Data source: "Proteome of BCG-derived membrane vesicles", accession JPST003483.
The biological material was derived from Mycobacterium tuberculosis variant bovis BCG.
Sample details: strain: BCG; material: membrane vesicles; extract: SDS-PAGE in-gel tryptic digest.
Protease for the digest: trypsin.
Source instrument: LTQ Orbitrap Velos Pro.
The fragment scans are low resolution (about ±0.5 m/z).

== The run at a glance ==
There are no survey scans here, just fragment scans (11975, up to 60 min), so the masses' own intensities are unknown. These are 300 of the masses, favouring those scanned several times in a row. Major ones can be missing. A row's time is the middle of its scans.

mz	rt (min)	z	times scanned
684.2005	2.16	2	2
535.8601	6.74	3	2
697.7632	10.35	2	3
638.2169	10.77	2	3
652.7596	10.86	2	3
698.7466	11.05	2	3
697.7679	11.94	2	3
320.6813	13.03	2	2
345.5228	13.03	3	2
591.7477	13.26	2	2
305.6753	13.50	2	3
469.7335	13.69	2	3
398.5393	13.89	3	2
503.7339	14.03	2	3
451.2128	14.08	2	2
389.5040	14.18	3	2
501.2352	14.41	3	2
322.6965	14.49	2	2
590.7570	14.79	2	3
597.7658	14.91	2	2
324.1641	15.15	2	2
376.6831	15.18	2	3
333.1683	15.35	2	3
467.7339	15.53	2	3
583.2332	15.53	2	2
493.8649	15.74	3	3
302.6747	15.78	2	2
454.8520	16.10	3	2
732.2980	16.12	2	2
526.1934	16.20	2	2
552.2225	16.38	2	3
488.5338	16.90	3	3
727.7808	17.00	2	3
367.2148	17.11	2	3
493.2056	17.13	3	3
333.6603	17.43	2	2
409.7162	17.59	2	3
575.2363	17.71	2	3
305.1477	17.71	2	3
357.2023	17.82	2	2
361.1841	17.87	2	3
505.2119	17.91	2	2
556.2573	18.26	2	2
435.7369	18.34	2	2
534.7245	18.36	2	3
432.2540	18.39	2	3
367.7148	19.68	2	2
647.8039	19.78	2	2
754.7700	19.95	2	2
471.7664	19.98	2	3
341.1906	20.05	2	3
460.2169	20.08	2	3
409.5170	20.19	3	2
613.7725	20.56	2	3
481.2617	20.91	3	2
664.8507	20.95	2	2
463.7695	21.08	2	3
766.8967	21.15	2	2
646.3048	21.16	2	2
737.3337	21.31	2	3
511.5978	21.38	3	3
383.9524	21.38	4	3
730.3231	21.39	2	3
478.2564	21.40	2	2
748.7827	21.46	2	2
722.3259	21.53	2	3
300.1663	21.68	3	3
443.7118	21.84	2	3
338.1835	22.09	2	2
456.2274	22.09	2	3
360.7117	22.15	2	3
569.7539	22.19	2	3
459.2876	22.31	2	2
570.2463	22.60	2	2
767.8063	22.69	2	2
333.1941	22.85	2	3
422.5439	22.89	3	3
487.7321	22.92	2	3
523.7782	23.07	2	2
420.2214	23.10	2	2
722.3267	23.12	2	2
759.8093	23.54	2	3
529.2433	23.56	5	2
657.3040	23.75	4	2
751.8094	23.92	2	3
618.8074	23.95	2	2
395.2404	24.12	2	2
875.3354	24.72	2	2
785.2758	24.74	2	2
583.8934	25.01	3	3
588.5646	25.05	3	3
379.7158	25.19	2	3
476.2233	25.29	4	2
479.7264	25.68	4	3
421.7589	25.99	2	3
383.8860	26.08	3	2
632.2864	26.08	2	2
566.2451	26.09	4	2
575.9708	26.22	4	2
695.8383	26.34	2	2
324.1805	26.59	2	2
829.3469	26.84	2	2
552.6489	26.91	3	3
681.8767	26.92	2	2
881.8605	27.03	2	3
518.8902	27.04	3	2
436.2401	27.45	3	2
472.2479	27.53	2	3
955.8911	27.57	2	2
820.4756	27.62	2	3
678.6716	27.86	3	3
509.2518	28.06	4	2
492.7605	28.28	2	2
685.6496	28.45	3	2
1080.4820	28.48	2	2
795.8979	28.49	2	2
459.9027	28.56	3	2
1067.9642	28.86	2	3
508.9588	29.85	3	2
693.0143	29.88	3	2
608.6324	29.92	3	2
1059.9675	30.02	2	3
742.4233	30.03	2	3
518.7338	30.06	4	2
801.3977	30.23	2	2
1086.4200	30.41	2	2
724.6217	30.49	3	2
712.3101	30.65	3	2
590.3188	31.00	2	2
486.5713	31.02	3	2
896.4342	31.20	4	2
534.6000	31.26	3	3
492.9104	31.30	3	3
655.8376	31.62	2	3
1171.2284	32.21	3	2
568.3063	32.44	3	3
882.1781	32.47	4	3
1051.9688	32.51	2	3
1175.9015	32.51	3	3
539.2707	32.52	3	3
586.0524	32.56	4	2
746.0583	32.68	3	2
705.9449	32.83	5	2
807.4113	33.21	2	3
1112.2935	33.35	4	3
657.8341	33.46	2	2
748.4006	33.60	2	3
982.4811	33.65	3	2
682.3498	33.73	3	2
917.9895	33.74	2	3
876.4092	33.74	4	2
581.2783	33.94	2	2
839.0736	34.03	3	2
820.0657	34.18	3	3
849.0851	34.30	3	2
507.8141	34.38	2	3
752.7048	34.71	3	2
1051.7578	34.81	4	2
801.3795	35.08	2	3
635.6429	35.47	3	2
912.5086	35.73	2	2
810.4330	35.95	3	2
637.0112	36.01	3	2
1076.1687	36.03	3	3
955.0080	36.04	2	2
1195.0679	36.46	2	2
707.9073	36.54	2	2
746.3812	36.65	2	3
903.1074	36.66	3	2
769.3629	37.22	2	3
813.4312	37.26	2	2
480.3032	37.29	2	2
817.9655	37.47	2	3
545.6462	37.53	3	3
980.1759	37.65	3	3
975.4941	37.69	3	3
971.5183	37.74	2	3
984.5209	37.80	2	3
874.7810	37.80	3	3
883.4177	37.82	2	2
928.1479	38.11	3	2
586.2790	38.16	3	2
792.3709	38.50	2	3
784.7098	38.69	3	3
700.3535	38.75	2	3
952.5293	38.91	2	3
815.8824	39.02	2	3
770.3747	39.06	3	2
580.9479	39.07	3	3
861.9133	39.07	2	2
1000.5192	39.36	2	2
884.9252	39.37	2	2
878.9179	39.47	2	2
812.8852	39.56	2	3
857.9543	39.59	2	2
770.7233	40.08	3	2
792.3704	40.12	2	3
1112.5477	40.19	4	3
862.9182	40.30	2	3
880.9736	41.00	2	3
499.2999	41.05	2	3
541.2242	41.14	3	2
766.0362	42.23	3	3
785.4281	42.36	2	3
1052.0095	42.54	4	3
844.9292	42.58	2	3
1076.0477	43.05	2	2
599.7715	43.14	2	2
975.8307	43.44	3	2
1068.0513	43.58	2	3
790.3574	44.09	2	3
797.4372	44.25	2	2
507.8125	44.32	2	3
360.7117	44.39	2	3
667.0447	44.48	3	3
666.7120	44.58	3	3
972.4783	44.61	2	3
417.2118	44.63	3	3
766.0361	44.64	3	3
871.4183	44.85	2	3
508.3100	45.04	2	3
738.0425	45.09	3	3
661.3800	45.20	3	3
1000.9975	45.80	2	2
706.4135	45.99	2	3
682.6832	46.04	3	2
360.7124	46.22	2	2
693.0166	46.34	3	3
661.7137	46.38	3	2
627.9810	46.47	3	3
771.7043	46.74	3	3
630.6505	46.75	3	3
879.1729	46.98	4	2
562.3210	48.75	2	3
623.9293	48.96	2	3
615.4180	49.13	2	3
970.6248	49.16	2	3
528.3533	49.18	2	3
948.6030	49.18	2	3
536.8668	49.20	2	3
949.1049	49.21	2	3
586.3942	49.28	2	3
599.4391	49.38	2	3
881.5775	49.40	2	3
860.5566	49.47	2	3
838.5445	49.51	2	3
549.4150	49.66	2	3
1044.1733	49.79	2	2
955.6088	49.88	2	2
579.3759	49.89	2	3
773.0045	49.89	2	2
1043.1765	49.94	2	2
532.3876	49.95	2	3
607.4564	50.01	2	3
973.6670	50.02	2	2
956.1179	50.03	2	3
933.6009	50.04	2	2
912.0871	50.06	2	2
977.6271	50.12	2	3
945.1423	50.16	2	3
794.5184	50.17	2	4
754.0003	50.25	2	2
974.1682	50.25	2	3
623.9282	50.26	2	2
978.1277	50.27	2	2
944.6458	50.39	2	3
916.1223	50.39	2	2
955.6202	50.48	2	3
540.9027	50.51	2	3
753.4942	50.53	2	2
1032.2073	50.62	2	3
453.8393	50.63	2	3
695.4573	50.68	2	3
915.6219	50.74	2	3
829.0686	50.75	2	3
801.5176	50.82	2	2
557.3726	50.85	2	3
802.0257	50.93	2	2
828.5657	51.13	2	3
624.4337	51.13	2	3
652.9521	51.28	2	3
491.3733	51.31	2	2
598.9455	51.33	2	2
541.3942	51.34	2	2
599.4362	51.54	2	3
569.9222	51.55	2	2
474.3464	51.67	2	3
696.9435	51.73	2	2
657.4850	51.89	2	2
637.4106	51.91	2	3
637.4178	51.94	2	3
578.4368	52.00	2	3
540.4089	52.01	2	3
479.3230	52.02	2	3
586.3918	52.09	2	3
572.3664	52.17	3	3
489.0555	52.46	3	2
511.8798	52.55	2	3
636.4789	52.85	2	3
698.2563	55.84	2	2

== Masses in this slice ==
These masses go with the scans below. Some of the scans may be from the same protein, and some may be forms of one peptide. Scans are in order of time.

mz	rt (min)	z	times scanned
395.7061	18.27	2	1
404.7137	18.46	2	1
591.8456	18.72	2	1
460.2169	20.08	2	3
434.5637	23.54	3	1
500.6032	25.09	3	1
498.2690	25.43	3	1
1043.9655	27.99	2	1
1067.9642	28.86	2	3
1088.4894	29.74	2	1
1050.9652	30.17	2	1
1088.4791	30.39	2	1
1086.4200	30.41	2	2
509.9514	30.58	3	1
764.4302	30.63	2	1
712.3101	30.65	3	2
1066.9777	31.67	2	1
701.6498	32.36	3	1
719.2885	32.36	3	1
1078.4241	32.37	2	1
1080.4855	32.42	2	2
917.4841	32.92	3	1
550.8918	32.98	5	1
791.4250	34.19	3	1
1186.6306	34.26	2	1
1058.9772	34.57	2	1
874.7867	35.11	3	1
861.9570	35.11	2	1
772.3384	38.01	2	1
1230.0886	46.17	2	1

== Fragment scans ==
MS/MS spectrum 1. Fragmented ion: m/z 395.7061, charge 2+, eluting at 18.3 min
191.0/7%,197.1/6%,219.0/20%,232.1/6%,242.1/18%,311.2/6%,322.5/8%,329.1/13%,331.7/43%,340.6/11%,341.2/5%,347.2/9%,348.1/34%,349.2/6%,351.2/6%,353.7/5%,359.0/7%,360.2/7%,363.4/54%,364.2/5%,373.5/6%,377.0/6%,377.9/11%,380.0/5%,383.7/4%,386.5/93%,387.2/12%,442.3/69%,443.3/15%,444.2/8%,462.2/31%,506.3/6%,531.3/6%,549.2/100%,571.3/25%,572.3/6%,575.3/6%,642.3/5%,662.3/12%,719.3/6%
Fragment assignments:
242.1  b3+
311.2  b4-H2O+
329.1  b4+
331.7  y6++
347.2  y3+
386.5  prec-H2O++
462.2  y4+
531.3  y5-H2O+
549.2  y5+
662.3  y6+
719.3  y7+
Candidate sequences:
1. AGLSDTAR, confident

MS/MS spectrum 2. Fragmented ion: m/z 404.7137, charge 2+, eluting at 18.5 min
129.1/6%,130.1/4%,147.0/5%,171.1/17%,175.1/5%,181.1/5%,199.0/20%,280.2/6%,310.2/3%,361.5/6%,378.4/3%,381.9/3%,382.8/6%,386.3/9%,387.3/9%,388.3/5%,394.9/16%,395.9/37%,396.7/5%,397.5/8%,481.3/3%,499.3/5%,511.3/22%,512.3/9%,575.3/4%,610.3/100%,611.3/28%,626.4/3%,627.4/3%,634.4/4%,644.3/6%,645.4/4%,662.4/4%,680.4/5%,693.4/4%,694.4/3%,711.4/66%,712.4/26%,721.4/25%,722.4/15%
Fragment assignments:
129.1  y1-H2O+
147.0  y1+
171.1  a2+
181.1  b2-H2O+
199.0  b2+
280.2  b3-H2O+
310.2  y2+
395.9  prec-H2O++
481.3  b5-H2O+
499.3  b5+
511.3  y4+
512.3  y4+ 13C
610.3  y5+
611.3  y5+ 13C
634.4  a6+
644.3  b6-H2O+
662.4  b6+
693.4  y6-H2O+
711.4  y6+
712.4  y6+ 13C
Candidate sequences:
1. PTVNSYK, confident

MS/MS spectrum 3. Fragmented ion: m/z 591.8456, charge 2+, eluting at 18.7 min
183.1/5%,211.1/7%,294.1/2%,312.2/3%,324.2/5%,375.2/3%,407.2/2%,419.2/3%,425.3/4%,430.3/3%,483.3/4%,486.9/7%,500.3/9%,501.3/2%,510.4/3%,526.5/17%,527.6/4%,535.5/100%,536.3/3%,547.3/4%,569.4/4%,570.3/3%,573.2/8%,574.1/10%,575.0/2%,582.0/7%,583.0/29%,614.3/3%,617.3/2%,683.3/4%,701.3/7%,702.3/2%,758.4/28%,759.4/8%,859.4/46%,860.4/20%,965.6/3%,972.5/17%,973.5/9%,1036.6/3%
Fragment assignments:
183.1  a2+
211.1  b2+
324.2  b3+
407.2  b4-H2O+
425.3  b4+
430.3  y8++
486.9  y9++
500.3  y4+
501.3  y4+ 13C
526.5  y10-H2O++
535.5  y10++
569.4  b6+
583.0  prec-H2O++
614.3  y5+
701.3  y6+
702.3  y6+ 13C
758.4  y7+
759.4  y7+ 13C
859.4  y8+
860.4  y8+ 13C
965.6  b9+
972.5  y9+
973.5  y9+ 13C
1036.6  b10+
Candidate sequences:
1. IPITGSNPK(+57.02)AK, likely

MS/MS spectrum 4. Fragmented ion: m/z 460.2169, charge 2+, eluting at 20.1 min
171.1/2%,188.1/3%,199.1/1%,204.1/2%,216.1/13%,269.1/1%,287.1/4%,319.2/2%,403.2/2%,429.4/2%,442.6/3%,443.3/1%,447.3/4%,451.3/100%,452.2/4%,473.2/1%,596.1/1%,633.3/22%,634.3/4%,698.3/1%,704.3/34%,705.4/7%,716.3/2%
Fragment assignments:
188.1  a2+
199.1  b2-NH3+
204.1  y2+
216.1  b2+
287.1  b3+
319.2  y3+
447.3  y4+
451.3  prec-H2O++
473.2  b4+
633.3  y5+
634.3  y5+ 13C
698.3  b6-H2O+
704.3  y6+
705.4  y6+ 13C
716.3  b6+
Candidate sequences:
1. NTAWQN(+0.98)GK, confident

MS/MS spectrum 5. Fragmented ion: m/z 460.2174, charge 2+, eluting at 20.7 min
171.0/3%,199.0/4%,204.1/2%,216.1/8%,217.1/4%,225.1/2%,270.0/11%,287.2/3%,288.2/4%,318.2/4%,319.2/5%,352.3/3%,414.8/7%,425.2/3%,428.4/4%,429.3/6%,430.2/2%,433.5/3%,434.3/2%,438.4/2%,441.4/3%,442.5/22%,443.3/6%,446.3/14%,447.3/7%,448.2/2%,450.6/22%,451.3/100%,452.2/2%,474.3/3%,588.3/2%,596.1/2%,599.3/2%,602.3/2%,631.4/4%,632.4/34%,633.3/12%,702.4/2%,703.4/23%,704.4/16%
Fragment assignments:
199.0  b2-H2O+
204.1  y2+
270.0  b3-H2O+
288.2  b3+
318.2  y3+
429.3  y4-NH3+
430.2  y4-NH3+ 13C
446.3  y4+
451.3  prec-H2O++
474.3  b4+
602.3  b5+
632.4  y5+
633.3  y5+ 13C
703.4  y6+
Candidate sequences:
1. N(+0.98)TAWQNGK, probable

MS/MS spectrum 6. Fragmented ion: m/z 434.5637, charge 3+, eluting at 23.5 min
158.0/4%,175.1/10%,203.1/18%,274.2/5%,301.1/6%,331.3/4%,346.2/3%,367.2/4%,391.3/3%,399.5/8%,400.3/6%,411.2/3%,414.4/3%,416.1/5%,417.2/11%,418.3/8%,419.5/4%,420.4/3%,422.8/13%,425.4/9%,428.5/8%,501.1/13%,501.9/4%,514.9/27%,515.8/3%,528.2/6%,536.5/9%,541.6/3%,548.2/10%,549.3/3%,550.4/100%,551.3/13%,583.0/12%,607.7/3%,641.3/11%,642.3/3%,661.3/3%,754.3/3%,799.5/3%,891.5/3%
Fragment assignments:
203.1  y2+
274.2  y3+
301.1  b2+
331.3  y6++
411.2  y4+
501.1  y10++
514.9  b9++
528.2  b5+
548.2  y5+
549.3  y5+ 13C
550.4  b10++
583.0  y11++
641.3  b6+
642.3  b6+ 13C
661.3  y6+
754.3  b7+
891.5  b8+
Candidate sequences:
1. HYIGGLLHHAPS, confident

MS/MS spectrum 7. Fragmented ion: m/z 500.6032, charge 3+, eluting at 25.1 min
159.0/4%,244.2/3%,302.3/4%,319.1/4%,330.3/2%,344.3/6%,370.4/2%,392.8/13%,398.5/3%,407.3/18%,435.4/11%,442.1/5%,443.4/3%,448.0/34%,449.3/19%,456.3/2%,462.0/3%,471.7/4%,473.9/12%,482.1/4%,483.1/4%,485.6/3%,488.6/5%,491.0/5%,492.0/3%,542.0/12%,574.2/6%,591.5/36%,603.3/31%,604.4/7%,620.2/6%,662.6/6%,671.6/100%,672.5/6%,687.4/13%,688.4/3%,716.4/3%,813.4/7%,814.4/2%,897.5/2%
Fragment assignments:
159.0  b2+
244.2  y2+
319.1  b3+
344.3  b6++
392.8  b7++
407.3  y8++
448.0  y12+++
449.3  b8++
542.0  y10++
574.2  b5+
591.5  y11++
603.3  y6+
604.4  y6+ 13C
671.6  y12++
687.4  b6+
688.4  b6+ 13C
716.4  y7+
813.4  y8+
814.4  y8+ 13C
897.5  b8+
Candidate sequences:
1. SAC(+57.02)VRIPITGSNPK, confident

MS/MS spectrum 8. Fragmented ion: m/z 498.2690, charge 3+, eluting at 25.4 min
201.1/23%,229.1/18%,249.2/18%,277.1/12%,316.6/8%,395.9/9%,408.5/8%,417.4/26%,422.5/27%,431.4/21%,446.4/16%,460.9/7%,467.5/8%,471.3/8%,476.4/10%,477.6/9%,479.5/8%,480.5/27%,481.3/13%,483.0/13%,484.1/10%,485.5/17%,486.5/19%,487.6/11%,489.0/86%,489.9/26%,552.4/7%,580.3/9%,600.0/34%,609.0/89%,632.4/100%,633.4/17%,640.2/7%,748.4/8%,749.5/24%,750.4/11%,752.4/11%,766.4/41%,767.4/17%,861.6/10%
Fragment assignments:
249.2  a2+
277.1  b2+
316.6  y5++
395.9  b6++
422.5  b7-H2O++
431.4  b7++
446.4  y4+
552.4  y9++
600.0  y10-H2O++
609.0  y10++
632.4  y5+
633.4  y5+ 13C
861.6  b7+
Candidate sequences:
1. YIIK(+57.02)NTAWQNGK, unlikely

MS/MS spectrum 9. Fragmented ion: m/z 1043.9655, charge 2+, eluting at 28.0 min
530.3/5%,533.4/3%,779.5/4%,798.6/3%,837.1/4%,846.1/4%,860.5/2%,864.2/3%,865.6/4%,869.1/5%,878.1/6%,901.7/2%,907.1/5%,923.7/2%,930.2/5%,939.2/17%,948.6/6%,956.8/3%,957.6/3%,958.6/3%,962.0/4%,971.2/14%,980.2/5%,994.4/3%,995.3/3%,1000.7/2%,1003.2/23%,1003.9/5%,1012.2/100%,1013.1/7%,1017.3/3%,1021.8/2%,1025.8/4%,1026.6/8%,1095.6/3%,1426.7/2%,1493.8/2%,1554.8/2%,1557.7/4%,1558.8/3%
Fragment assignments:
530.3  b5+
533.4  y4+
779.5  y13++
798.6  y6+
837.1  y14++
865.6  y15++
939.2  y16++
958.6  y7+
971.2  b17++
1095.6  y8+
1554.8  b14+
1557.7  y13+
1558.8  y13+ 13C
Candidate sequences:
1. PLFGDNGSGM(+15.99)HC(+57.02)HQSLWK, confident

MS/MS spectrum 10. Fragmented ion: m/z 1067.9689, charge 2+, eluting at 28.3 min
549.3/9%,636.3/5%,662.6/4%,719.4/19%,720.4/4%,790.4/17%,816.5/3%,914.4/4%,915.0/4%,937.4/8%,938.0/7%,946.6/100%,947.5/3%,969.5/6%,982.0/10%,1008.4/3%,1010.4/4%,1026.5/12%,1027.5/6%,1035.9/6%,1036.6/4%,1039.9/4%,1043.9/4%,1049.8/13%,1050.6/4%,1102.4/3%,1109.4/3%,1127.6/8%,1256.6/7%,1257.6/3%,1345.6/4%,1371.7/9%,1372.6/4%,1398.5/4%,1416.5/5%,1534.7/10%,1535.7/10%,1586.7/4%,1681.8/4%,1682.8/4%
Fragment assignments:
549.3  y5+
719.4  y7+
720.4  y7+ 13C
790.4  y8+
937.4  y17-H2O++
946.6  y17++
982.0  y18++
1345.6  b12+
1398.5  b13-H2O+
1416.5  b13+
1586.7  b15+
1681.8  y15+
1682.8  y15+ 13C
Candidate sequences:
1. DGAPLM(+31.99)YDETGYAGLSDTAR, unlikely

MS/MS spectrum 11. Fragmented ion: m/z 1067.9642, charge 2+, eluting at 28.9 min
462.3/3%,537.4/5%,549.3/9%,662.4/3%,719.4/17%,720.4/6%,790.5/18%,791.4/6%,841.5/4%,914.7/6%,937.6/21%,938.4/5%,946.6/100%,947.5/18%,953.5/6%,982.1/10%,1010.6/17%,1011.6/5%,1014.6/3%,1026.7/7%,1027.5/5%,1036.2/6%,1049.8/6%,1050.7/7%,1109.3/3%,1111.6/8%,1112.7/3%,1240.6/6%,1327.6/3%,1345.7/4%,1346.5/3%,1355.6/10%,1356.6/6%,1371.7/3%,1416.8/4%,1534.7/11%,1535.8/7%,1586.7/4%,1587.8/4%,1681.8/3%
Compared with scan 1, this peptide measures about 1344.52 Da heavier. Shared peaks include that scan's y4+, y5+, y6+ and y7+. Moved by the same mass: that scan's b3+ to 1586.7 (b15+ here).
Fragment assignments:
462.3  y4+
549.3  y5+
662.4  y6+
719.4  y7+
720.4  y7+ 13C
790.5  y8+
791.4  y8+ 13C
841.5  y15++
937.6  y17-H2O++
946.6  y17++
953.5  y9+
982.1  y18++
1010.6  y10+
1011.6  y10+ 13C
1111.6  y11+
1112.7  y11+ 13C
1240.6  y12+
1327.6  b12-H2O+
1345.7  b12+
1346.5  b12+ 13C
1355.6  y13+
1356.6  y13+ 13C
1416.8  b13+
1586.7  b15+
1587.8  b15+ 13C
1681.8  y15+
Candidate sequences:
1. DGAPLM(+31.99)YDETGYAGLSDTAR, probable

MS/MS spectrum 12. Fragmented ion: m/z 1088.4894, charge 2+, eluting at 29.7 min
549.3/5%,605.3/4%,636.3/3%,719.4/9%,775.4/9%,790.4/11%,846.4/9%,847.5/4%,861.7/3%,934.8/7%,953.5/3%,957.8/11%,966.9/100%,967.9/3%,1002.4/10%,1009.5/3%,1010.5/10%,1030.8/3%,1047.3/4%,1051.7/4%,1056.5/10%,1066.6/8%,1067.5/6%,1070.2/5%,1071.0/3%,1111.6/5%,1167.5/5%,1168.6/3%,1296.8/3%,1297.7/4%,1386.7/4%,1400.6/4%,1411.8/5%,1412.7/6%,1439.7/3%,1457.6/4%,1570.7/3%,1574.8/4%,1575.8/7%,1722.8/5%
Fragment assignments:
549.3  y5+
719.4  y7+
790.4  y8+
953.5  y9+
966.9  y17++
1002.4  y18++
1010.5  y10+
1111.6  y11+
1297.7  y12+
1386.7  b12+
1412.7  y13+
1439.7  b13-H2O+
1457.6  b13+
1575.8  y14+
1722.8  y15+
Candidate sequences:
1. DGAPLM(+15.99)YDE(+57.02)TGYAGLSDTAR, unlikely

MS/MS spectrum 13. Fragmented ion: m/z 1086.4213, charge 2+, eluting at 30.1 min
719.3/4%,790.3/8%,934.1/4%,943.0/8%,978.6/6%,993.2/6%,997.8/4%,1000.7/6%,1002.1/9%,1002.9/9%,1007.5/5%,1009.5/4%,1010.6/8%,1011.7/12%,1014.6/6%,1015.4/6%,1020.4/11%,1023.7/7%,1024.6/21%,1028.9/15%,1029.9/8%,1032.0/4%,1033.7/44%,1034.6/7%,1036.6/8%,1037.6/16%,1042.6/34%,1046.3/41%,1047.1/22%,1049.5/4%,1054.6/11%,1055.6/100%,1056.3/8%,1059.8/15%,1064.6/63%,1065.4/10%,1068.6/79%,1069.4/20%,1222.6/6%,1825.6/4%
Fragment assignments:
719.3  y7+
790.3  y8+
1000.7  y18++
1010.6  y10+
1020.4  y19-H2O++ or y19-NH3++
1028.9  y19++
1825.6  b17+
Candidate sequences:
1. DGAPLM(+15.99)YDETGYAGLSDTAR with an iron(III) ion in place of three protons (+52.911 Da); the site is not settled, possible

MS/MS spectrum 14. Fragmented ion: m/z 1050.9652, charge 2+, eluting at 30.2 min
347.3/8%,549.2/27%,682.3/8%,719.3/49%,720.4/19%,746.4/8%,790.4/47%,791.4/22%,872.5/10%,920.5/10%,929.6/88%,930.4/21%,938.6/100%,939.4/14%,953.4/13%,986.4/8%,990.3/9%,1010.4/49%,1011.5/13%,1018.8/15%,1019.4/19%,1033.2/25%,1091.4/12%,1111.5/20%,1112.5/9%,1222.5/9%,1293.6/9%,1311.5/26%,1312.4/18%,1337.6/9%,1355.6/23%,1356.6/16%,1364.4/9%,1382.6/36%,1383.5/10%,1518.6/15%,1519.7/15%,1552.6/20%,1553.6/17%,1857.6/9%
Fragment assignments: -
Candidate sequences: unknown

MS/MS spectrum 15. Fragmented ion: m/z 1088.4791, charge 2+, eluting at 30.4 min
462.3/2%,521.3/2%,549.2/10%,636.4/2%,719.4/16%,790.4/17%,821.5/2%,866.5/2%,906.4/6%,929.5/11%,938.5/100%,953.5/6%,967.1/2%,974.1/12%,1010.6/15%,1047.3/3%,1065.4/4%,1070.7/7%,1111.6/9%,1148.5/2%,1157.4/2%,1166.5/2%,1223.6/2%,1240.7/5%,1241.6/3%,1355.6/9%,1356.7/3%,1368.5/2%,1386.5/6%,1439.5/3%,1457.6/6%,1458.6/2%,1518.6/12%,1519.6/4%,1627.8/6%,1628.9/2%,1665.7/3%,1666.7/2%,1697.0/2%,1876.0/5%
Relative to scan 11, the neutral mass is about 41.03 Da heavier. Recurring here: that scan's y5+, y7+, y8+, y9+, y10+, y11+, y12+ and y13+. Shifted by that mass: that scan's b12+ to 1386.5, b13+ to 1457.6, b15+ to 1627.8.
Fragment assignments:
462.3  y4+
549.2  y5+
719.4  y7+
790.4  y8+
821.5  b7+
929.5  y17-H2O++
938.5  y17++
953.5  y9+
974.1  y18++
1010.6  y10+
1047.3  b9-H2O+
1065.4  b9+
1111.6  y11+
1148.5  b10-H2O+
1166.5  b10+
1240.7  y12+
1241.6  y12+ 13C
1355.6  y13+
1356.7  y13+ 13C
1368.5  b12-H2O+
1386.5  b12+
1439.5  b13-H2O+
1457.6  b13+
1458.6  b13+ 13C
1518.6  y14+
1519.6  y14+ 13C
1627.8  b15+
1628.9  b15+ 13C
1665.7  y15+
1666.7  y15+ 13C
1876.0  y17+
Candidate sequences:
1. (+57.02)-DGAPLM(+15.99)YDETGYAGLSDTAR, possible
2. D(+57.02)GAPLM(+15.99)YDETGYAGLSDTAR, unlikely
The doubt is over which residue is modified.

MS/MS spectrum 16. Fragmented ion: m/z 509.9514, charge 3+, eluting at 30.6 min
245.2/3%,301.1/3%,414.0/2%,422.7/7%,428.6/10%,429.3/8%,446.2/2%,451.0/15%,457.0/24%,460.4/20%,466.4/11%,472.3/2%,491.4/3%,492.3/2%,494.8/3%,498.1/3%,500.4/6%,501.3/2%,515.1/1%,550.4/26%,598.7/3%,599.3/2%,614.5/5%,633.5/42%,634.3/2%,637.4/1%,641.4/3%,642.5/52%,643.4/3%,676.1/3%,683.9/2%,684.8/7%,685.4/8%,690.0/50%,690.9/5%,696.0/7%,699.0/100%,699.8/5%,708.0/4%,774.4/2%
Relative to scan 6, this peptide measures about 226.16 Da heavier. Recurring here: that scan's b2+, b6+ and b10++. Moved by the same mass, divided by the ion's charge: that scan's y2+ to 429.3 (y4+ here), y3+ to 500.4 (y5+ here), y5+ to 774.4 (y7+ here), y10++ to 614.5 (y12++ here), y11++ to 696.0 (y13++ here).
Fragment assignments:
245.2  y2+
301.1  b2+
428.6  b12+++
429.3  y4+
460.4  b13-H2O+++
466.4  b13+++
500.4  y5+
501.3  y5+ 13C
550.4  b10++
614.5  y12++
633.5  b12-H2O++
641.4  b6+
642.5  b12++
690.0  b13-H2O++
696.0  y13++
699.0  b13++
774.4  y7+
Candidate sequences:
1. HYIGGLLHHAPSLL, confident

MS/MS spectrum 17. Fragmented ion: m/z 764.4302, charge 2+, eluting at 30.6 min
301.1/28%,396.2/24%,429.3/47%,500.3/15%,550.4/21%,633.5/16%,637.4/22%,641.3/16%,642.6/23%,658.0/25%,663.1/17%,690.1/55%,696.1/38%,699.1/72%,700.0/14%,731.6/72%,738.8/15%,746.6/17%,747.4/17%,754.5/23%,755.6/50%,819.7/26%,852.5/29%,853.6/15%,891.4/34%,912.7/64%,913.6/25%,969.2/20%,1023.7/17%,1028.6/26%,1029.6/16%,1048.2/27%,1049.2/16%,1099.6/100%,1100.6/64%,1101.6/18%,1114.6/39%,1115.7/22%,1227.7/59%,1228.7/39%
Same neutral mass as scan 16, in a different charge state and at about the same time. Shared peaks include scan 16's b2+, b6+, b10++, b12++, b13++, y4+, y5+ and y13++.
Fragment assignments:
301.1  b2+
396.2  b3-H2O+
429.3  y4+
500.3  y5+
550.4  b10++
637.4  y6+
641.3  b6+
642.6  b12++
696.1  y13++
699.1  b13++
754.5  b7+
755.6  prec-H2O++
891.4  b8+
1028.6  b9+
1029.6  b9+ 13C
1099.6  b10+
1100.6  b10+ 13C
1114.6  y11+
1115.7  y11+ 13C
1227.7  y12+
1228.7  y12+ 13C
Candidate sequences:
1. HYIGGLLHHAPSLL, confident

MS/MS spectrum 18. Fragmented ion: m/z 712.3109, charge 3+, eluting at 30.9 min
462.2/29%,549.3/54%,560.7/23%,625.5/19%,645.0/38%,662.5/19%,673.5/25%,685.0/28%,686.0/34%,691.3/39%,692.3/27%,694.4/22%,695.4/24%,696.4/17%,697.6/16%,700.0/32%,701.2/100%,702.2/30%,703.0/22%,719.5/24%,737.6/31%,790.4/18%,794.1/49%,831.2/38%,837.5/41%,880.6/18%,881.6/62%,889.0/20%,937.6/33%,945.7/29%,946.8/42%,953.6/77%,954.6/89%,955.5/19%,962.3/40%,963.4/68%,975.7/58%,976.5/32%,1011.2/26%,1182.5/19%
Fragment assignments:
462.2  y4+
549.3  y5+
662.5  y6+
673.5  b12++
700.0  b13-H2O++
719.5  y7+
737.6  b14++
790.4  y8+
794.1  b15++
837.5  b16++
889.0  y16-H2O++
945.7  b18++
946.8  y17++
953.6  y9+
1182.5  b11+
Candidate sequences:
1. DGAPLM(+31.99)YDETGYAGLSDTAR, unlikely

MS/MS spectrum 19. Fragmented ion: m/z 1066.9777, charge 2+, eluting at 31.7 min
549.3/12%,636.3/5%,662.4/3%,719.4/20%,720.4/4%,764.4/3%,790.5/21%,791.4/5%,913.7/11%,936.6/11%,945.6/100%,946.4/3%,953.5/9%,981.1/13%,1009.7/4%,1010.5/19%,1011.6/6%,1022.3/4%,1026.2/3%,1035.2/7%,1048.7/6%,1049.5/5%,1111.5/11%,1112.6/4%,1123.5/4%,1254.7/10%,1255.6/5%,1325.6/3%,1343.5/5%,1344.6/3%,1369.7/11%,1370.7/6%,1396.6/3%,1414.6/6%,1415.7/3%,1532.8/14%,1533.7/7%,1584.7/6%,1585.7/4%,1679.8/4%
Compared with scan 11, this peptide measures about 1.97 Da lighter. Recurring here: that scan's y5+, y6+, y7+, y8+, y9+, y10+ and y11+.
Fragment assignments:
549.3  y5+
662.4  y6+
719.4  y7+
720.4  y7+ 13C
764.4  b7+
790.5  y8+
791.4  y8+ 13C
936.6  y17-H2O++
945.6  y17++
953.5  y9+
981.1  y18++
1009.7  y19++
1010.5  y10+
1011.6  y10+ 13C
1022.3  b9+
1111.5  y11+
1112.6  y11+ 13C
1123.5  b10+
1254.7  y12+
1255.6  y12+ 13C
1325.6  b12-H2O+
1343.5  b12+
1344.6  b12+ 13C
1369.7  y13+
1370.7  y13+ 13C
1396.6  b13-H2O+
1414.6  b13+
1415.7  b13+ 13C
1532.8  y14+
1533.7  y14+ 13C
1584.7  b15+
1585.7  b15+ 13C
1679.8  y15+
Candidate sequences:
1. DGAPLM(+15.99)YDE(+14.02)TGYAGLSDTAR, probable

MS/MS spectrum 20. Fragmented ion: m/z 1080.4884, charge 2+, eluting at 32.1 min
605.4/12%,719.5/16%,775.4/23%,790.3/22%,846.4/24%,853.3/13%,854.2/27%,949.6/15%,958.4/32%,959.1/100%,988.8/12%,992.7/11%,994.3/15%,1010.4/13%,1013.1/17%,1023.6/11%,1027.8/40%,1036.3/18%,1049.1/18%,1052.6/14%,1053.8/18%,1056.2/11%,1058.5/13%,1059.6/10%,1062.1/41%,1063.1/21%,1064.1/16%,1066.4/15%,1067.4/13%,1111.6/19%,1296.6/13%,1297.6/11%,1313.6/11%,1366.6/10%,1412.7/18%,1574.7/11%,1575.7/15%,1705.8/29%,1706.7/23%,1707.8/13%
Fragment assignments:
719.5  y7+
790.3  y8+
854.2  y15++
959.1  y17++
1010.4  y10+
1111.6  y11+
1297.6  y12+
1412.7  y13+
1575.7  y14+
1706.7  y15+
1707.8  y15+ 13C
Candidate sequences:
1. DGAPLMYDE(+57.02)TGYAGLSDTAR, unlikely
2. DGAPLMYDETGYAGLSD(+57.02)TAR, unlikely
The doubt is over which residue is modified.

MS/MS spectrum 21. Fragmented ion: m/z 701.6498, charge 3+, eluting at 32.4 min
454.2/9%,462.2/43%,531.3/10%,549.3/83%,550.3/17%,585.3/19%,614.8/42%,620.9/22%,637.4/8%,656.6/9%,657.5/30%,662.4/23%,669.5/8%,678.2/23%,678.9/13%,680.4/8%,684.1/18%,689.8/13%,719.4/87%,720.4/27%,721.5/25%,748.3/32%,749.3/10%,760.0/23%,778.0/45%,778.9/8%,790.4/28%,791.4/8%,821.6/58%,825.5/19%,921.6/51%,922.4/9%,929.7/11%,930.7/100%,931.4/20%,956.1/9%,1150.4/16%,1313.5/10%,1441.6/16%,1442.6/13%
Against scan 11, this peptide measures about 31.99 Da lighter. Shared peaks include that scan's y4+, y5+, y6+, y7+ and y8+. Moved by the same mass, divided by the ion's charge: that scan's b12+ to 1313.5, y15++ to 825.5, y17++ to 930.7.
Fragment assignments:
454.2  b5+
462.2  y4+
531.3  y5-H2O+
549.3  y5+
550.3  y5+ 13C
585.3  b6+
620.9  y12++
657.5  b12++
662.4  y6+
669.5  y13-H2O++
678.2  y13++
719.4  y7+
720.4  y7+ 13C
748.3  b7+
749.3  b7+ 13C
760.0  y14++
778.0  b15++
790.4  y8+
791.4  y8+ 13C
821.6  b16++
825.5  y15++
921.6  y17-H2O++
929.7  b18++
930.7  y17++
956.1  b19-H2O++
1150.4  b11+
1313.5  b12+
1441.6  b14+
1442.6  b14+ 13C
Candidate sequences:
1. DGAPLMYDETGYAGLSDTAR, confident

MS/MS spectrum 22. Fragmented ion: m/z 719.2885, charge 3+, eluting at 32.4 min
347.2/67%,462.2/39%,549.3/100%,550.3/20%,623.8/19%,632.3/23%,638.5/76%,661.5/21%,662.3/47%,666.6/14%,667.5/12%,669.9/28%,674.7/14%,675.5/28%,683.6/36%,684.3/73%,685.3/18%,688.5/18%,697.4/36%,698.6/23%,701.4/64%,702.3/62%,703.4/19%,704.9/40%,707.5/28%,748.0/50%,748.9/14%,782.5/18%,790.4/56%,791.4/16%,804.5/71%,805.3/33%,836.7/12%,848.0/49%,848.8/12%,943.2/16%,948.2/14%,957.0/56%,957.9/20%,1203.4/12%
Fragment assignments:
347.2  y3+
462.2  y4+
549.3  y5+
550.3  y5+ 13C
662.3  y6+
674.7  b12-H2O++
683.6  b12++
701.4  y7-H2O+
704.9  y13++
748.0  b14++
790.4  y8+
791.4  y8+ 13C
804.5  b15++
848.0  b16++
957.0  y17++
1203.4  b11+
Candidate sequences:
1. DGAPLMYDETGYAGLSDTAR and an iron(III) ion in place of three protons (+52.911 Da), position not fixed by the fragments, possible

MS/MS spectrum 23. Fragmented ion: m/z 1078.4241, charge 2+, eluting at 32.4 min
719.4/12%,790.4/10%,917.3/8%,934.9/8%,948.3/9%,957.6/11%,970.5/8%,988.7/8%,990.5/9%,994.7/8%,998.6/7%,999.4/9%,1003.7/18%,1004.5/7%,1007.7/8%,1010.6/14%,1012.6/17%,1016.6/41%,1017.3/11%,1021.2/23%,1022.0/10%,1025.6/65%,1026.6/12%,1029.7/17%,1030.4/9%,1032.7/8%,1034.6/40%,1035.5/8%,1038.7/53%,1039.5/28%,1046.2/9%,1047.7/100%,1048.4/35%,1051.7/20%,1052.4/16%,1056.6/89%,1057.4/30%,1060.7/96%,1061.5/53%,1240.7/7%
Fragment assignments:
719.4  y7+
790.4  y8+
1010.6  y10+
1017.3  a9+
1021.2  y19++
Candidate sequences:
1. DGAPLMYDETGYAGLSDTAR with an iron(III) ion in place of three protons (+52.911 Da) (unlocalised), unlikely

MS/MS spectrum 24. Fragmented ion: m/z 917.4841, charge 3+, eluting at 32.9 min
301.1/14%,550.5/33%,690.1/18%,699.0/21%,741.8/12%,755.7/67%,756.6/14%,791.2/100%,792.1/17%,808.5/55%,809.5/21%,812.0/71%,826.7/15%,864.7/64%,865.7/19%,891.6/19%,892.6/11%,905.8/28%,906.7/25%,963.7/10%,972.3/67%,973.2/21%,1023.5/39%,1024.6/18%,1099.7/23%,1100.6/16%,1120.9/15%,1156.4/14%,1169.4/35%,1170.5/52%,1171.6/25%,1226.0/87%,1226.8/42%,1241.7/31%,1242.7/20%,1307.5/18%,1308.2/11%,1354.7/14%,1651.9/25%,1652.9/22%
Compared with scan 17, the neutral mass is about 1222.58 Da heavier. The peaks in common include that scan's b2+, b8+, b10+, b10++ and b13++. Moved by the same mass, divided by the ion's charge: scan 17's y4+ to 1651.9 (y15+ here), y13++ to 1307.5 (y24++ here).
Fragment assignments:
301.1  b2+
550.5  b10++
690.1  b13-H2O++
699.0  b13++
755.7  b14++
791.2  b15++
808.5  y7+
809.5  y7+ 13C
826.7  y15++
864.7  b16++
891.6  b8+
892.6  b8+ 13C
972.3  b18++
1023.5  y9+
1024.6  y9+ 13C
1099.7  b10+
1100.6  b10+ 13C
1120.9  b21++
1169.4  y22++
1170.5  y10+
1171.6  y10+ 13C
1226.0  y23++
1241.7  y11+
1242.7  y11+ 13C
1307.5  y24++
1354.7  y12+
1651.9  y15+
1652.9  y15+ 13C
Candidate sequences:
1. HYIGGLLHHAPSLLAFTNPTVNSYK, probable

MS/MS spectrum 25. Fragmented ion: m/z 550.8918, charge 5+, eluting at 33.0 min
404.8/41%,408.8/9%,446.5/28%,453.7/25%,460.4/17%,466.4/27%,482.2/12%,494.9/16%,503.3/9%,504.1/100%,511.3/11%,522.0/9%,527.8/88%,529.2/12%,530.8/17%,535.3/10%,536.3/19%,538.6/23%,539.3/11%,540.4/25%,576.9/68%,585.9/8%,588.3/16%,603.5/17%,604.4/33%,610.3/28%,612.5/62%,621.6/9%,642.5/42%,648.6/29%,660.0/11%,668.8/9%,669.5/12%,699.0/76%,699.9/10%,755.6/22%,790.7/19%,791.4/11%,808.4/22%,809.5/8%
The same neutral mass as scan 24, at another charge and at about the same time. The peaks in common include that scan's b13++, b14++ and y7+.
Fragment assignments:
404.8  y7++
446.5  b8++
504.1  b14+++
511.3  y4+
527.8  b15+++
576.9  b16+++
610.3  y5+
642.5  b12++
699.0  b13++
755.6  b14++
791.4  y7-NH3+ or b15++
808.4  y7+
809.5  y7+ 13C
Candidate sequences:
1. HYIGGLLHHAPSLLAFTNPTVNSYK, probable

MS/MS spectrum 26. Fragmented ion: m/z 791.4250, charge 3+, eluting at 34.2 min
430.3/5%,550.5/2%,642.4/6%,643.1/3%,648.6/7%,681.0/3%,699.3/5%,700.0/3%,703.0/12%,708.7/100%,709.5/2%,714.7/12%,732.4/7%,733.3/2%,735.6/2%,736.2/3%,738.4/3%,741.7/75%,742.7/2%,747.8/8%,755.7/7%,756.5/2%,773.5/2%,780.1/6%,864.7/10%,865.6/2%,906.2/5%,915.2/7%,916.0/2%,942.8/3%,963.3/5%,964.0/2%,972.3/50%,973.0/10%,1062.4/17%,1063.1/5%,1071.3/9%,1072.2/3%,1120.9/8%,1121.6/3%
Against scan 25, the neutral mass is about 378.17 Da lighter. The peaks in common include that scan's b12++ and b14++. Moved by the same mass: scan 25's y7+ to 430.3 (y4+ here).
Fragment assignments:
430.3  y4+
642.4  b12++
714.7  b20+++
741.7  y14++
747.8  b21+++
755.7  b14++
864.7  b16++
915.2  b17++
972.3  b18++
1062.4  b20-H2O++
1071.3  b20++
1120.9  b21++
Candidate sequences:
1. HYIGGLLHHAPSLLAFTNPTVN, probable

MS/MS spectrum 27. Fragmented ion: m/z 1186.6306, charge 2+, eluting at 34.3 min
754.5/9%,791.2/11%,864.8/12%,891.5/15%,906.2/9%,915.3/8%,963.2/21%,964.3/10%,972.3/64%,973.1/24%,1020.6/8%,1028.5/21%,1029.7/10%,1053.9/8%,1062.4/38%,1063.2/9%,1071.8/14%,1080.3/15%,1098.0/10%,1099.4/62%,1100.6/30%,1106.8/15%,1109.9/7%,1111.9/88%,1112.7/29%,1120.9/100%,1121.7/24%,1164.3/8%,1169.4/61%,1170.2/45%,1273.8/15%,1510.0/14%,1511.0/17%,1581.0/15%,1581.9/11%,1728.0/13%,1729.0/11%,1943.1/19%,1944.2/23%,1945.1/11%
Same neutral mass as scan 26, in a different charge state and at about the same time. The peaks in common include that scan's b16++, b17++, b18++ and b21++.
Fragment assignments:
754.5  b7+
791.2  b15++
864.8  b16++
891.5  b8+
915.3  b17++
972.3  b18++
1020.6  b19++
1111.9  b21-H2O++
1120.9  b21++
1273.8  y12+
1510.0  b14+
1581.0  b15+
1581.9  b15+ 13C
1728.0  b16+
1729.0  b16+ 13C
1943.1  b18+
1944.2  b18+ 13C
Candidate sequences:
1. HYIGGLLHHAPSLLAFTNPTVN, confident

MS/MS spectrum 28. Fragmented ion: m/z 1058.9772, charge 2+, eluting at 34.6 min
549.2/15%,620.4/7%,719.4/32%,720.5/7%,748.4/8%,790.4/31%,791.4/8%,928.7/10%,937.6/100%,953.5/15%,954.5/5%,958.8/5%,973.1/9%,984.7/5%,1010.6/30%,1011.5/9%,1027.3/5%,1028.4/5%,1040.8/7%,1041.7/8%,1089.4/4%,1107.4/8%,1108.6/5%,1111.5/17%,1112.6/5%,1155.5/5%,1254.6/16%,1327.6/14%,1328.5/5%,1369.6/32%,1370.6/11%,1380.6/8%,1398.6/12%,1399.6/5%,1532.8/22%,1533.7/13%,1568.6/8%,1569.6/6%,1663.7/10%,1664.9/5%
Relative to scan 21, this peptide measures about 14.01 Da heavier. Recurring here: that scan's b7+, y5+, y7+ and y8+. Moved by the same mass, divided by the ion's charge: scan 21's b12+ to 1327.6, y17++ to 937.6.
Fragment assignments:
549.2  y5+
719.4  y7+
720.5  y7+ 13C
748.4  b7+
790.4  y8+
791.4  y8+ 13C
937.6  y17++
953.5  y9+
954.5  y9+ 13C
973.1  y18++
1010.6  y10+
1011.5  y10+ 13C
1089.4  b10-H2O+
1107.4  b10+
1108.6  b10+ 13C
1111.5  y11+
1112.6  y11+ 13C
1254.6  y12+
1327.6  b12+
1328.5  b12+ 13C
1369.6  y13+
1370.6  y13+ 13C
1380.6  b13-H2O+
1398.6  b13+
1399.6  b13+ 13C
1532.8  y14+
1533.7  y14+ 13C
1568.6  b15+
1569.6  b15+ 13C
1663.7  y15+
1664.9  y15+ 13C
Candidate sequences:
1. DGAPLMYDE(+14.02)TGYAGLSDTAR, probable

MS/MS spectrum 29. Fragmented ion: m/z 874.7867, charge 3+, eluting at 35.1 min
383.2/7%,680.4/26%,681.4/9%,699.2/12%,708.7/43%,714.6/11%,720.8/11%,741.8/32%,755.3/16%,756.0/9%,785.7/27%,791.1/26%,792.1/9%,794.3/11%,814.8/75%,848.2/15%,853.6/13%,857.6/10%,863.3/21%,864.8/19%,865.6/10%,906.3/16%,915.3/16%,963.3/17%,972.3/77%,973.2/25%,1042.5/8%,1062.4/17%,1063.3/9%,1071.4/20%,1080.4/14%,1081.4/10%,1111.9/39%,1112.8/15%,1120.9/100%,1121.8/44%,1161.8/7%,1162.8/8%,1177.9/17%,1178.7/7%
Compared with scan 25, the neutral mass is about 128.08 Da lighter. Shared peaks include scan 25's b14++. Shifted by that mass: scan 25's y4+ to 383.2 (y3+ here), y7+ to 680.4 (y6+ here).
Fragment assignments:
383.2  y3+
680.4  y6+
681.4  y6+ 13C
699.2  b13++ or y19+++
714.6  b20+++
755.3  b14++
785.7  b22+++
791.1  b15++
794.3  y7+
814.8  b23+++
857.6  y16-H2O++
864.8  b16++
915.3  b17++
972.3  b18++
1042.5  y9+
1071.4  b20++
1111.9  b21-H2O++
1120.9  b21++
1161.8  y22++
1177.9  b22++
1178.7  b11-H2O+
Candidate sequences:
1. HYIGGLLHHAPSLLAFTNPTVNSY, probable

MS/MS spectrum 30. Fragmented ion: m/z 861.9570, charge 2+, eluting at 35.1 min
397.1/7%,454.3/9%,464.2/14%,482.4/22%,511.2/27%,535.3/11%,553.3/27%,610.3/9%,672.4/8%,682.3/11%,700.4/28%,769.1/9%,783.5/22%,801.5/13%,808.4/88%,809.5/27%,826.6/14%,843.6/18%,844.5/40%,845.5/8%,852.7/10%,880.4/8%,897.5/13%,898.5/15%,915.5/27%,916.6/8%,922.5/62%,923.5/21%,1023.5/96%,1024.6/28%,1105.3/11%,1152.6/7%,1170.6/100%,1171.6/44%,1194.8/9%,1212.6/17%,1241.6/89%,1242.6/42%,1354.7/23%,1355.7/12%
Relative to scan 25, this peptide measures about 1027.52 Da lighter. Recurring here: that scan's y4+, y5+ and y7+.
Fragment assignments:
397.1  y3+
454.3  a5+
464.2  b5-H2O+
482.4  b5+
511.2  y4+
535.3  b6-H2O+
553.3  b6+
610.3  y5+
672.4  a7+
682.3  b7-H2O+
700.4  b7+
769.1  y14-H2O++
783.5  b8-H2O+
801.5  b8+
808.4  y7+
809.5  y7+ 13C
826.6  y15++
897.5  b9-H2O+
898.5  b9-NH3+
915.5  b9+
916.6  b9+ 13C
922.5  y8+
923.5  y8+ 13C
1023.5  y9+
1024.6  y9+ 13C
1152.6  y10-H2O+
1170.6  y10+
1171.6  y10+ 13C
1212.6  b12+
1241.6  y11+
1242.6  y11+ 13C
1354.7  y12+
1355.7  y12+ 13C
Candidate sequences:
1. APSLLAFTNPTVNSYK, confident

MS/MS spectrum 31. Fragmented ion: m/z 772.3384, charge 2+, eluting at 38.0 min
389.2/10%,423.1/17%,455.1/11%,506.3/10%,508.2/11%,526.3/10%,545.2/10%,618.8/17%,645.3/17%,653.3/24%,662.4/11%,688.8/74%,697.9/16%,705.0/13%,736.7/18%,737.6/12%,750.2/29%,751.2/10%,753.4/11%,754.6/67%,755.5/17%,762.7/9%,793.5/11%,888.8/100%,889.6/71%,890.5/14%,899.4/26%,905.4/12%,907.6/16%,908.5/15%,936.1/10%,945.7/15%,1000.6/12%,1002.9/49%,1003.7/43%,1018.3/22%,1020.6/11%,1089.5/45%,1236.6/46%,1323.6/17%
Fragment assignments:
455.1  y4+
508.2  y5-H2O+
526.3  y5+
645.3  b7+
899.4  y8+
905.4  b9+
1018.3  b10+
1089.5  b11+
1236.6  b12+
1323.6  b13+
Candidate sequences:
1. SPDSSGNPYLAFSAM, probable

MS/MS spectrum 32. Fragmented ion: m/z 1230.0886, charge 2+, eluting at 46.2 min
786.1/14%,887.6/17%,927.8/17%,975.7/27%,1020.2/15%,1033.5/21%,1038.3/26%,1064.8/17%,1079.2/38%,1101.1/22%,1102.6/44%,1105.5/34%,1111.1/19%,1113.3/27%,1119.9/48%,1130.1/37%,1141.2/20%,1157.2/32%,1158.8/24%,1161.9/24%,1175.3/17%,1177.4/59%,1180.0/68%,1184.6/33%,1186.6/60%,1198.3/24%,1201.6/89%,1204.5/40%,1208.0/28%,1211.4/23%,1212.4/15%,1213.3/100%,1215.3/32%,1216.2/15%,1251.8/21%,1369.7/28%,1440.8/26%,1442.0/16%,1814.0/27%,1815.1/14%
Fragment assignments:
1064.8  y10+
1369.7  y13+
1440.8  y14+
1442.0  y14+ 13C
1814.0  y17+
1815.1  y17+ 13C
Candidate sequences:
1. SPDSSGNPYLAFSAM(+15.99)LMAGLDGIK with an M+1 precursor, unlikely
2. SPDSSGNPYLAFSAMLM(+15.99)AGLDGIK with an M+1 precursor, unlikely
The doubt is over which residue is modified.

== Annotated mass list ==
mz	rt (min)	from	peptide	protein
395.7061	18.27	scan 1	AGLSDTAR	glnA1
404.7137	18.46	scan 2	PTVNSYK	glnA1
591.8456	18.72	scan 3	IPITGSNPK(+57.02)AK (uncertain)	glnA1, if the peptide is right
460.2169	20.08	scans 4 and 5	NTAWQN(+0.98)GK	glnA1
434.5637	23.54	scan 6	HYIGGLLHHAPS	glnA1
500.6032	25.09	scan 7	SAC(+57.02)VRIPITGSNPK	glnA1
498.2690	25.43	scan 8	YIIK(+57.02)NTAWQNGK (only a guess)	glnA1, if the peptide is right
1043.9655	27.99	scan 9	PLFGDNGSGM(+15.99)HC(+57.02)HQSLWK	glnA1
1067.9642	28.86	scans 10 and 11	DGAPLM(+31.99)YDETGYAGLSDTAR	glnA1
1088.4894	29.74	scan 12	DGAPLM(+15.99)YDE(+57.02)TGYAGLSDTAR (only a guess)	glnA1, if the peptide is right
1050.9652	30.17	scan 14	unassigned	-
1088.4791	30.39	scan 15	(+57.02)-DGAPLM(+15.99)YDETGYAGLSDTAR (uncertain)	glnA1, if the peptide is right
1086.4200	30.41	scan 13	DGAPLM(+15.99)YDETGYAGLSDTAR, carrying an iron(III) ion in place of three protons (+52.911 Da) at an undetermined site (only a guess)	glnA1, if the peptide is right
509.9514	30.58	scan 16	HYIGGLLHHAPSLL	glnA1
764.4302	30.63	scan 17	HYIGGLLHHAPSLL	glnA1
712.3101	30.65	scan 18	DGAPLM(+31.99)YDETGYAGLSDTAR (only a guess)	glnA1, if the peptide is right
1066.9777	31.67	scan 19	DGAPLM(+15.99)YDE(+14.02)TGYAGLSDTAR	glnA1
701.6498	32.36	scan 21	DGAPLMYDETGYAGLSDTAR	glnA1
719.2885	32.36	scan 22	DGAPLMYDETGYAGLSDTAR and an iron(III) ion in place of three protons (+52.911 Da), position not fixed by the fragments (only a guess)	glnA1, if the peptide is right
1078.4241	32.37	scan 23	DGAPLMYDETGYAGLSDTAR and an iron(III) ion in place of three protons (+52.911 Da), position not fixed by the fragments (only a guess)	glnA1, if the peptide is right
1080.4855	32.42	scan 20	DGAPLMYDE(+57.02)TGYAGLSDTAR (only a guess)	glnA1, if the peptide is right
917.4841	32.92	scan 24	HYIGGLLHHAPSLLAFTNPTVNSYK	glnA1
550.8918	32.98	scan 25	HYIGGLLHHAPSLLAFTNPTVNSYK	glnA1
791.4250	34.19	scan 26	HYIGGLLHHAPSLLAFTNPTVN	glnA1
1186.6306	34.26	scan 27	HYIGGLLHHAPSLLAFTNPTVN	glnA1
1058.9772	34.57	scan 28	DGAPLMYDE(+14.02)TGYAGLSDTAR	glnA1
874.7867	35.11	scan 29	HYIGGLLHHAPSLLAFTNPTVNSY	glnA1
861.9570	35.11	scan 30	APSLLAFTNPTVNSYK	glnA1
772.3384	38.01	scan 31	SPDSSGNPYLAFSAM	glnA1
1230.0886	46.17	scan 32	SPDSSGNPYLAFSAM(+15.99)LMAGLDGIK with an M+1 precursor (only a guess)	glnA1, if the peptide is right

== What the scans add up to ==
- Scans 1, 2, 4, 5, 6, 7, 9, 11, 16, 17, 19, 21, 24, 25, 26, 27, 28, 29, 30 and 31: 13 peptides of Glutamine synthetase (glnA1, P9WN39). These scans cover residues 251-258, 266-328, 348-361 and 369-383 of its 478 residues. Scans 3, 8, 10, 12, 13, 15, 18, 20, 22, 23 and 32 may belong here too.